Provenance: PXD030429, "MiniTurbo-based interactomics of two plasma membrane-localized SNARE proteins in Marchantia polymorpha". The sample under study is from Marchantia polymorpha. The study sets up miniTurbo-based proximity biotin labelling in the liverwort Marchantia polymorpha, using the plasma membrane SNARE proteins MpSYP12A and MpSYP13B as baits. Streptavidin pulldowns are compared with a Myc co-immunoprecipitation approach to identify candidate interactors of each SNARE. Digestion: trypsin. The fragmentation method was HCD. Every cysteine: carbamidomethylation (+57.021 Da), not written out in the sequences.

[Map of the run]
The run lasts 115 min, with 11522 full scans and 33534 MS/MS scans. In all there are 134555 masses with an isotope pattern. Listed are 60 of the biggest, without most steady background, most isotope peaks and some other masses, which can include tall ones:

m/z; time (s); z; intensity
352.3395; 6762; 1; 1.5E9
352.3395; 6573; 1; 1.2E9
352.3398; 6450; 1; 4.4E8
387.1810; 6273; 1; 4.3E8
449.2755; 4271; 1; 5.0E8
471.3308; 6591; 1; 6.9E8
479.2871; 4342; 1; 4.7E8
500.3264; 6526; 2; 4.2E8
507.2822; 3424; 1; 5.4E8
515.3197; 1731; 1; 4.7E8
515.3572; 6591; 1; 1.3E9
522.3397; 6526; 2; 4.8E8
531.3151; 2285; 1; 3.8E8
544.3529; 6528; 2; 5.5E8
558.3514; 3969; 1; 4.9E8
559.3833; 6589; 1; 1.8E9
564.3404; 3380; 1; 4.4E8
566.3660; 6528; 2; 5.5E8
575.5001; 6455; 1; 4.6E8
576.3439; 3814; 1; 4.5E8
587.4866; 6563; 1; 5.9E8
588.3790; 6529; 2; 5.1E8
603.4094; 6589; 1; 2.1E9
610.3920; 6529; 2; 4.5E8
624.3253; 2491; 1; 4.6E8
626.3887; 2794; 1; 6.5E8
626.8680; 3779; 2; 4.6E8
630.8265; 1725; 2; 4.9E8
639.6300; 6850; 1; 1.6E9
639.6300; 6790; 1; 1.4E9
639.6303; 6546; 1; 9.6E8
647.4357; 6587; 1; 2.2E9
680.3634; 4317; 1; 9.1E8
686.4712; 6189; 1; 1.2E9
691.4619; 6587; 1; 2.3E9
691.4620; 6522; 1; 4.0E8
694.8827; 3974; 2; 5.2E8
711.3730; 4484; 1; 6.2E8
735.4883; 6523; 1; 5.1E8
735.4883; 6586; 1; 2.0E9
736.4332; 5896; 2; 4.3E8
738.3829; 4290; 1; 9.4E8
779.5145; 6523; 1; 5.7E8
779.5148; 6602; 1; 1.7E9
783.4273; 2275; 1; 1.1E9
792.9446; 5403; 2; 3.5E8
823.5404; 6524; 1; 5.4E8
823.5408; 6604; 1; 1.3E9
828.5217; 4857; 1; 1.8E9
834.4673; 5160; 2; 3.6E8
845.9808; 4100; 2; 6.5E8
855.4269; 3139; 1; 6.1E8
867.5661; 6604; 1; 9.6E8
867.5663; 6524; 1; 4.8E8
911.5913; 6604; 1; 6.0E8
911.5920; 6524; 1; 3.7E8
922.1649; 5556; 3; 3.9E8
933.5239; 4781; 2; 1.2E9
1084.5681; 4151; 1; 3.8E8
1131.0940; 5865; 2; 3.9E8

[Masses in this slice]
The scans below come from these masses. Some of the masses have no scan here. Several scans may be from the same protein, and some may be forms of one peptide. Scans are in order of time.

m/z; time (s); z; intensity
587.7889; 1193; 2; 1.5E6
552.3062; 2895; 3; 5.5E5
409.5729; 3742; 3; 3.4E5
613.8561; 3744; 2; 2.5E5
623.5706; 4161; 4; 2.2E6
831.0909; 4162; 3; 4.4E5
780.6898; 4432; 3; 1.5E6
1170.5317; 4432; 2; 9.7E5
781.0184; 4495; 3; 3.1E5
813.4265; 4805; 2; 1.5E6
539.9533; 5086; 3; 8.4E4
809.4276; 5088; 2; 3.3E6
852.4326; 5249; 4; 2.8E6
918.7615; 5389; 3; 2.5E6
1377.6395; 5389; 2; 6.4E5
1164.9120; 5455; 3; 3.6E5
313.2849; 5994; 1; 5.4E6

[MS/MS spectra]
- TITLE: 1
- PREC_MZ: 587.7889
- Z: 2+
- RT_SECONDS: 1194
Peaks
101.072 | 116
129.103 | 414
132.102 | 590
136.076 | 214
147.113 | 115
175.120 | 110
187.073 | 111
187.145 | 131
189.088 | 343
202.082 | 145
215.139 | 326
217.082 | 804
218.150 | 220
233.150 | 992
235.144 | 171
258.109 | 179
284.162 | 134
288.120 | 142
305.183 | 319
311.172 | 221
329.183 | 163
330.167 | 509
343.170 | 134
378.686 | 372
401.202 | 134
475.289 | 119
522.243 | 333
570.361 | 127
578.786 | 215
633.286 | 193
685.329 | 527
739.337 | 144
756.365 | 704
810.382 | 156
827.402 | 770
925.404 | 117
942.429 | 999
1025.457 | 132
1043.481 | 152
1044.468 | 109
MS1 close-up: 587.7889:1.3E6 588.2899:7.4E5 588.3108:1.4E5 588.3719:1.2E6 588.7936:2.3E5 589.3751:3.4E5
Proposed sequence: KGEQGGQAADTL
ID confidence: high
Fragment assignments:
- b10+, 942.43
- y2+, 233.15
- int(DT), 217.08
- b9+, 827.40
- b8+, 756.37
- y1+, 132.10
- b7+, 685.33
- y3-H2O+, 330.17
- b8++, 378.69
- int(DT-CO), 189.09
- b11++, 522.24
- y2-H2O+, 215.14
- parent-H2O++, 578.79
- int(EQ), 258.11
- b9-NH3+, 810.38
- b11+, 1043.48
- b8-NH3+, 739.34
- int(ADT), 288.12
- b7++, 343.17
- y4-H2O+, 401.20
- b10-NH3+, 925.40
- imm(Q), 101.07
- int(GE), 187.07

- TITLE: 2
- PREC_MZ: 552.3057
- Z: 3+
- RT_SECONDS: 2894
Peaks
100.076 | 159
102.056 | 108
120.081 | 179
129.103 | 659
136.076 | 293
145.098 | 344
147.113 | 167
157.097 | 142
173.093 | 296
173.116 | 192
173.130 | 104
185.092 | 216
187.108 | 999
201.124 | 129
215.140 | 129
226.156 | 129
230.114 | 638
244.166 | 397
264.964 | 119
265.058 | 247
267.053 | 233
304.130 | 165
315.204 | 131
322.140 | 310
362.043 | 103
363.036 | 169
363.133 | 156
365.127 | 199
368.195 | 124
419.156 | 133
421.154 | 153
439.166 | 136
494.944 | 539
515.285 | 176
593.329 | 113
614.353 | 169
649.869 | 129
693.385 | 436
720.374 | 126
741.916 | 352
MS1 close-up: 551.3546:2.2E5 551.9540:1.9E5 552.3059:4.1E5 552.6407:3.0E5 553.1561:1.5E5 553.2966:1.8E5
Proposed sequence: ATPSLSKEQVVAEAPK
ID confidence: very high
Fragment assignments:
- y1-H2O+, 129.10
- y14+++, 494.94
- y13++, 693.39
- y2+, 244.17
- y14++, 741.92
- a2+, 145.10
- b2+, 173.09
- y5+, 515.29
- y6+, 614.35
- y1+, 147.11
- y3+, 315.20
- y12++, 649.87
- y2-H2O+, 226.16
- y11++, 593.33
- imm(E), 102.06

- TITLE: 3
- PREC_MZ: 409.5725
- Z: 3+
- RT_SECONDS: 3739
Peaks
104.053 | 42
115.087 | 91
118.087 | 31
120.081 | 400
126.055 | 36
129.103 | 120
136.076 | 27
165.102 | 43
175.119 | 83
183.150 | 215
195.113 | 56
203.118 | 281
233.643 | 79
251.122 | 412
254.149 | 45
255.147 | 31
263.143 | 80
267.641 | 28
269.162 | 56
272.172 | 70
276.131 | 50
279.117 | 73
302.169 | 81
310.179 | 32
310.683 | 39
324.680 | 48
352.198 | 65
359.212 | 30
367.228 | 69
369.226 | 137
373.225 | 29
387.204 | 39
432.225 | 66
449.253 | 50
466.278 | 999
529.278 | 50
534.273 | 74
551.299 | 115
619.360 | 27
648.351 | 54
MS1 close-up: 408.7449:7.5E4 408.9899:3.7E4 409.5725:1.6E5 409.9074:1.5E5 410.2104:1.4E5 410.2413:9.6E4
Proposed sequence: FKFQPIPPPR
ID confidence: high
Fragment assignments:
- y4+, 466.28
- imm(F), 120.08
- b3-H2O++, 203.12
- y3+, 369.23
- b4+, 551.30
- y1+, 175.12
- y4++, 233.64
- b4-NH3+, 534.27
- y2+, 272.17
- y3-NH3+, 352.20
- int(PP), 195.11
- b5+, 648.35
- y4-NH3+, 449.25
- b5++, 324.68
- y2-NH3+, 255.15
- b4-NH3++, 267.64

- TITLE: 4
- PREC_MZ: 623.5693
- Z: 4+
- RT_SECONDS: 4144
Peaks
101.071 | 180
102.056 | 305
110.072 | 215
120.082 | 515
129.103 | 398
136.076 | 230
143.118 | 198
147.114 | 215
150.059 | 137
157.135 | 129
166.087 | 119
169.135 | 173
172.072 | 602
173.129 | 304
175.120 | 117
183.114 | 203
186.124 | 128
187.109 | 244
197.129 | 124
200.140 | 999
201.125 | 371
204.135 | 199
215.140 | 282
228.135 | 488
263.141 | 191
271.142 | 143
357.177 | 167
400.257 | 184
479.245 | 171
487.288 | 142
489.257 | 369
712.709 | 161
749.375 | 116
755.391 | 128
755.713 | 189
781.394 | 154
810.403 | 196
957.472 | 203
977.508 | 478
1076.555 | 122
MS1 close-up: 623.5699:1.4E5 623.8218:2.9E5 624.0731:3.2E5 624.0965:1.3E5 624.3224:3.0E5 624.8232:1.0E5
Proposed sequence: NLEVEHKGDQLTGIFGEHSPVGK
ID confidence: high
Fragment assignments:
- a2+, 200.14
- imm(F), 120.08
- b2+, 228.14
- y1-H2O+, 129.10
- imm(E), 102.06
- int(LT), 215.14
- y2-NH3+, 187.11
- imm(H), 110.07
- y1+, 147.11
- y9+, 957.47
- y2+, 204.14
- y8+, 810.40
- y4+, 400.26
- imm(Q), 101.07
- int(PV-CO), 169.14
- y9++, 479.25
- b3+, 357.18
- y5+, 487.29
- y21+++, 755.39
- y2-H2O+, 186.12
- int(PV), 197.13

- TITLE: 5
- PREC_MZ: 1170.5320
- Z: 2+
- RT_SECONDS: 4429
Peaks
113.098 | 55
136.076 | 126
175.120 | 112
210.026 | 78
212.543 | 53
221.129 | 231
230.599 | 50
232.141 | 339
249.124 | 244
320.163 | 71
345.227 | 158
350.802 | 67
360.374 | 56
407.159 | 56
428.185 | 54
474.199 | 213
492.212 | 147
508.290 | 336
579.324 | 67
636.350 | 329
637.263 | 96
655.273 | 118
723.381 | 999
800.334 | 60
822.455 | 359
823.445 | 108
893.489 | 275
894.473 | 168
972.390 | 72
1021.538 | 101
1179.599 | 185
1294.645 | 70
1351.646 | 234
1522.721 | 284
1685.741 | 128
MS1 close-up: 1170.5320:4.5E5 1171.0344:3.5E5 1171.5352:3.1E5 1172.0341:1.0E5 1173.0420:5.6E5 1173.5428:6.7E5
Proposed sequence: TFAGDYYGNGDGTQAVSGAYLGR
ID confidence: very high
Fragment assignments:
- y7+, 723.38
- y8+, 822.46
- y2+, 232.14
- y4+, 508.29
- y6+, 636.35
- y16+, 1522.72
- y9+, 893.49
- b2+, 249.12
- y14+, 1351.65
- a2+, 221.13
- b5-H2O+, 474.20
- y12+, 1179.60
- y3+, 345.23
- b5+, 492.21
- imm(Y), 136.08
- b6+, 655.27
- y1+, 175.12
- y10+, 1021.54
- b6-H2O+, 637.26
- b9-NH3+, 972.39
- b3+, 320.16
- y13+, 1294.65
- y5+, 579.32
- b7-H2O+, 800.33
- int(AGDY), 407.16

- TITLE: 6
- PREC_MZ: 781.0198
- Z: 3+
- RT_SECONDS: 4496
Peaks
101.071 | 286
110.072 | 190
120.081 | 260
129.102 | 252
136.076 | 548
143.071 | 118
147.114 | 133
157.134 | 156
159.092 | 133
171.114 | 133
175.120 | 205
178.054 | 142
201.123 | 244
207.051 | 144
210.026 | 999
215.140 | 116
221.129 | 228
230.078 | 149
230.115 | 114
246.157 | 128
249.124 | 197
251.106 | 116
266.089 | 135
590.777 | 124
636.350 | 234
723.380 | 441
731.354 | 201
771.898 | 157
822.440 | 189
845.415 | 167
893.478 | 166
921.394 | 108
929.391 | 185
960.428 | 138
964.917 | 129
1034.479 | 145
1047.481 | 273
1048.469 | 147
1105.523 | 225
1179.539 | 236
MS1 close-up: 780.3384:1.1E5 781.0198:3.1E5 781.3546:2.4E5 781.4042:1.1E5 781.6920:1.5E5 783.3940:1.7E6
Relative to scan 5, this peptide measures about 0.99 Da heavier. Shared peaks include that scan's b2+, y1+, y6+ and y7+.
Proposed sequence: TFAGDYYGN(+0.98)GDGTQAVSGAYLGR
ID confidence: moderate
Other possibilities: TFAGDYYGNGDGTQAVSGAYLGR at M+1 (very low)
Fragment assignments for the first candidate:
- imm(Y), 136.08
- y7+, 723.38
- imm(Q), 101.07
- imm(F), 120.08
- y6+, 636.35
- a2+, 221.13
- y1+, 175.12
- b2+, 249.12
- int(GN(+0.98)G), 230.08

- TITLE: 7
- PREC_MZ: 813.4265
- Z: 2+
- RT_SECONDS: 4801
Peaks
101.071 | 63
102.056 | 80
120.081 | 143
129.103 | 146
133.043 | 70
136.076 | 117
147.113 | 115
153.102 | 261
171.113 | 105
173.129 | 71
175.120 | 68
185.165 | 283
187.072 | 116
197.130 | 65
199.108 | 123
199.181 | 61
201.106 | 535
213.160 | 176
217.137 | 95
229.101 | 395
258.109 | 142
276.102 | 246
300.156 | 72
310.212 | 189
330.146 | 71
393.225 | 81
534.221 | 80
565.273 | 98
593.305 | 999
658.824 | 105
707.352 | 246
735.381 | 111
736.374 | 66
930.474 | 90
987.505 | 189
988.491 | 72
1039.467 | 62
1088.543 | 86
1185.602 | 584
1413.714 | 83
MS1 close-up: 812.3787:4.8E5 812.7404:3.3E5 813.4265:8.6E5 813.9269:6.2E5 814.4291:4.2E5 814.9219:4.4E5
Proposed sequence: VLPMPTGPSLEDIEK
ID confidence: very high
Fragment assignments:
- y11++, 593.31
- y11+, 1185.60
- int(PM-CO), 201.11
- int(PM), 229.10
- a2+, 185.17
- y13++, 707.35
- b3+, 310.21
- y9+, 987.51
- b2+, 213.16
- y1-H2O+, 129.10
- int(PT), 199.11
- y1+, 147.11
- int(PT-CO), 171.11
- y12++, 658.82
- y8+, 930.47
- y10+, 1088.54
- imm(E), 102.06
- int(MPT), 330.15

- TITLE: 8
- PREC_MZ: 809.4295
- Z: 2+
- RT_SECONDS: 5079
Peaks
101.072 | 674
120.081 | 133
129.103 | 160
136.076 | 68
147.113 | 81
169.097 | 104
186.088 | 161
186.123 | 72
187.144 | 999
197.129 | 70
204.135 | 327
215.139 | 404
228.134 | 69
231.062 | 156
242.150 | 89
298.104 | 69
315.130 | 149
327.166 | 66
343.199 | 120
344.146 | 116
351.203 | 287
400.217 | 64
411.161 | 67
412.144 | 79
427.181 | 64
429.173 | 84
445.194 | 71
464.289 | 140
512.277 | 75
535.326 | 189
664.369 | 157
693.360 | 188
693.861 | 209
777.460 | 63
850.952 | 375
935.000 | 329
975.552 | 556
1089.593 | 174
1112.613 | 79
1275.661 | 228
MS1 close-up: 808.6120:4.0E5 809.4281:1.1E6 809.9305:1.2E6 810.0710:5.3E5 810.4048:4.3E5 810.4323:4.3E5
Proposed sequence: TLQGENPTLEALFGK
ID confidence: very high
Fragment assignments:
- a2+, 187.14
- imm(Q), 101.07
- y9+, 975.55
- b2+, 215.14
- y2+, 204.14
- y3+, 351.20
- y12+, 1275.66
- y13-H2O++ isotope, 693.86
- y5+, 535.33
- y13-H2O++, 693.36
- y10+, 1089.59
- int(QG), 186.09
- y1-H2O+, 129.10
- y6+, 664.37
- int(QGE), 315.13
- y4+, 464.29
- imm(F), 120.08
- b3+, 343.20
- int(LQ), 242.15
- int(QGEN), 429.17
- y1+, 147.11
- y2-H2O+, 186.12
- b2-H2O+, 197.13
- b4+, 400.22
- y7+, 777.46

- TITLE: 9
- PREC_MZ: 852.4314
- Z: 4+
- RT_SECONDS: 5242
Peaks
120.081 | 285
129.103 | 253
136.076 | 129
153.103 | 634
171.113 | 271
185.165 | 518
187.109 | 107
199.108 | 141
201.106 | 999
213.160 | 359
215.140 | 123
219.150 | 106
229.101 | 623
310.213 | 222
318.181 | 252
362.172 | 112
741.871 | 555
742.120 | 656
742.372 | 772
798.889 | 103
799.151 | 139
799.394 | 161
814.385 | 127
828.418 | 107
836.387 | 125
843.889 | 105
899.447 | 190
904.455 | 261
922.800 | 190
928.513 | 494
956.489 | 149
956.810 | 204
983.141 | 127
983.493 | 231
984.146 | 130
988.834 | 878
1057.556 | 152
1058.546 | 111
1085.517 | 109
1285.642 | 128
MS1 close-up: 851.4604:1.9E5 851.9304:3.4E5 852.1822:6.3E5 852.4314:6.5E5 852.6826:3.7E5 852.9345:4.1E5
Proposed sequence: VLPMPTGPSLEDIEKGLTANANAAADHEQSVTK at M+2
ID confidence: high
Fragment assignments:
- y29+++, 988.83
- a2+, 185.17
- b2+, 213.16
- y1-H2O+, 129.10
- b3+, 310.21
- y18++, 899.45
- y27+++, 922.80
- y28+++, 956.49
- y16++, 814.39
- y10+, 1085.52
- y7+, 828.42
- y31++++, 798.89

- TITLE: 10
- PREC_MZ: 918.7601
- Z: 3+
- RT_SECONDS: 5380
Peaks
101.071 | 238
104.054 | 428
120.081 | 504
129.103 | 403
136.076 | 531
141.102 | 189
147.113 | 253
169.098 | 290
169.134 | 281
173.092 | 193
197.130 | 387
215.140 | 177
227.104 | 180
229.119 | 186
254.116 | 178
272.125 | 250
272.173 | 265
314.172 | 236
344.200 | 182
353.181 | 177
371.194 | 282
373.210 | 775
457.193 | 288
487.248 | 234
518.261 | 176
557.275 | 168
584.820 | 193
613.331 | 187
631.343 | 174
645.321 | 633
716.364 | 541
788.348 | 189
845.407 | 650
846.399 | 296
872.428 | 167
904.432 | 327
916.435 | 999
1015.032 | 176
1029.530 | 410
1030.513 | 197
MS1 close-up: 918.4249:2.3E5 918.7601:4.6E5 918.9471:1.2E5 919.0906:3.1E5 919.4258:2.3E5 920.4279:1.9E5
Proposed sequence: SSPVFLTCEDIEQSMLAEAGTNPEK at M+1
ID confidence: very high
Fragment assignments:
- y9+, 916.44
- y3+, 373.21
- y8+, 845.41
- y6+, 645.32
- y7+, 716.36
- imm(F), 120.08
- imm(M), 104.05
- y10+, 1029.53
- y1-H2O+, 129.10
- int(PV), 197.13
- b4+, 371.19
- int(PV-CO), 169.13
- y1+, 147.11
- b3+, 272.13
- imm(Q), 101.07
- int(LAE), 314.17
- y4+, 487.25
- b6-H2O+, 613.33
- int(DI), 229.12
- int(PVF), 344.20
- int(PE), 227.10
- b3-H2O+, 254.12
- int(LT), 215.14
- b4-H2O+, 353.18
- b5+, 518.26
- b6+, 631.34

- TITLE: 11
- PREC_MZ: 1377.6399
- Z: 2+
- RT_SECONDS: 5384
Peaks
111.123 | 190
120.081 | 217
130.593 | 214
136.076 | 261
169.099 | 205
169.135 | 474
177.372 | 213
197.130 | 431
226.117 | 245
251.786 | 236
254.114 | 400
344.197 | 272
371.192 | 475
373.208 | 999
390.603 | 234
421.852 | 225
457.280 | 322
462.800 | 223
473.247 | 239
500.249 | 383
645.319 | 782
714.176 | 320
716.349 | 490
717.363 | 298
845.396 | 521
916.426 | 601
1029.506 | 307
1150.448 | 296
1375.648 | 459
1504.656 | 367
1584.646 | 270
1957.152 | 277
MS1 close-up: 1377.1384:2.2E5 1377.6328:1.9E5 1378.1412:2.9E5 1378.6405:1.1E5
Proposed sequence: SSPVFLTCEDIEQSMLAEAGTNPEK at M+1
ID confidence: high
Fragment assignments:
- y3+, 373.21
- y6+, 645.32
- y9+, 916.43
- y8+, 845.40
- y7+, 716.35
- b4+, 371.19
- int(PV-CO), 169.14
- y13+, 1375.65
- int(PV), 197.13
- b3-H2O+, 254.11
- b5-H2O+, 500.25
- int(PVFL), 457.28
- y10+, 1029.51
- int(PVF), 344.20
- imm(F), 120.08

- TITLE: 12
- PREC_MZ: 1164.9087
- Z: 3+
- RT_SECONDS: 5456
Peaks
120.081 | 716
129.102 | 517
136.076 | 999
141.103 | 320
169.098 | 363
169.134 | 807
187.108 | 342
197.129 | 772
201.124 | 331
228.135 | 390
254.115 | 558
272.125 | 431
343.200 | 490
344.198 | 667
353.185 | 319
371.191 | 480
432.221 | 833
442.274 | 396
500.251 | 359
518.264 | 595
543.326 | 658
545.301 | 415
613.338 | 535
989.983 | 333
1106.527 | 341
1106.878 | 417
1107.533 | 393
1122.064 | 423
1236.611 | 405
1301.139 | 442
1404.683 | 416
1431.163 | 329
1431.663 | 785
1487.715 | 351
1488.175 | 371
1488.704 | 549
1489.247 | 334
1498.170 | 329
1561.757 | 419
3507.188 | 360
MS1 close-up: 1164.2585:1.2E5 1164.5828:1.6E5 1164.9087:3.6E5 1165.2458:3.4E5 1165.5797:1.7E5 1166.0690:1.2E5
Proposed sequence: SSPVFLTCEDIEQSMLAEAGTNPEKTIPISAR at M+1
ID confidence: low
Fragment assignments:
- y26++ isotope, 1431.66
- imm(F), 120.08
- int(PVF), 344.20
- y5+, 543.33
- b5+, 518.26
- b3-H2O+, 254.12
- y11++, 613.34
- b4+, 371.19
- b3+, 272.13
- y21++, 1122.06
- b5-H2O+, 500.25
- y27++, 1487.72
- y26++, 1431.16
- b4-H2O+, 353.19

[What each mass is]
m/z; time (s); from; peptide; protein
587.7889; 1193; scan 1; KGEQGGQAADTL; Uncharacterized protein (A0A2R6XJ02)
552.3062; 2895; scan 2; ATPSLSKEQVVAEAPK; Uncharacterized protein (A0A2R6XJ02)
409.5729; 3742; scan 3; FKFQPIPPPR; Uncharacterized protein (A0A2R6XJ02)
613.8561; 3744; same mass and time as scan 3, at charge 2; FKFQPIPPPR; Uncharacterized protein (A0A2R6XJ02)
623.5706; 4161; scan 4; NLEVEHKGDQLTGIFGEHSPVGK; Uncharacterized protein (A0A2R6XJ02)
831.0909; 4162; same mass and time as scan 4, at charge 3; NLEVEHKGDQLTGIFGEHSPVGK; Uncharacterized protein (A0A2R6XJ02)
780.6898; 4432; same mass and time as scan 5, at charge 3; TFAGDYYGNGDGTQAVSGAYLGR; Uncharacterized protein (A0A2R6XJ02)
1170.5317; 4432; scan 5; TFAGDYYGNGDGTQAVSGAYLGR; Uncharacterized protein (A0A2R6XJ02)
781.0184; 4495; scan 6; TFAGDYYGN(+0.98)GDGTQAVSGAYLGR (uncertain); Uncharacterized protein (A0A2R6XJ02)
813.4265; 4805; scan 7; VLPMPTGPSLEDIEK; Uncharacterized protein (A0A2R6XJ02)
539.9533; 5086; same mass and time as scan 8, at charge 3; TLQGENPTLEALFGK; Uncharacterized protein (A0A2R6XJ02)
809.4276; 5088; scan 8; TLQGENPTLEALFGK; Uncharacterized protein (A0A2R6XJ02)
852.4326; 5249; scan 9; VLPMPTGPSLEDIEKGLTANANAAADHEQSVTK at M+2; Uncharacterized protein (A0A2R6XJ02)
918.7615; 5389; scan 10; SSPVFLTCEDIEQSMLAEAGTNPEK at M+1; Uncharacterized protein (A0A2R6XJ02)
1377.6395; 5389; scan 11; SSPVFLTCEDIEQSMLAEAGTNPEK at M+1; Uncharacterized protein (A0A2R6XJ02)
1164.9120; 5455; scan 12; SSPVFLTCEDIEQSMLAEAGTNPEKTIPISAR at M+1 (uncertain); Uncharacterized protein (A0A2R6XJ02), if the peptide is right
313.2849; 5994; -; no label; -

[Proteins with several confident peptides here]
- Scans 1, 2, 3, 4, 5, 6, 7, 8, 9, 10 and 11: 9 peptides of Uncharacterized protein (MARPO_0012s0024, A0A2R6XJ02). These scans cover residues 657-672, 686-718, 730-762, 769-793, 811-822, 884-898 and 915-937 of its 1561 residues. Scan 12 may belong here too.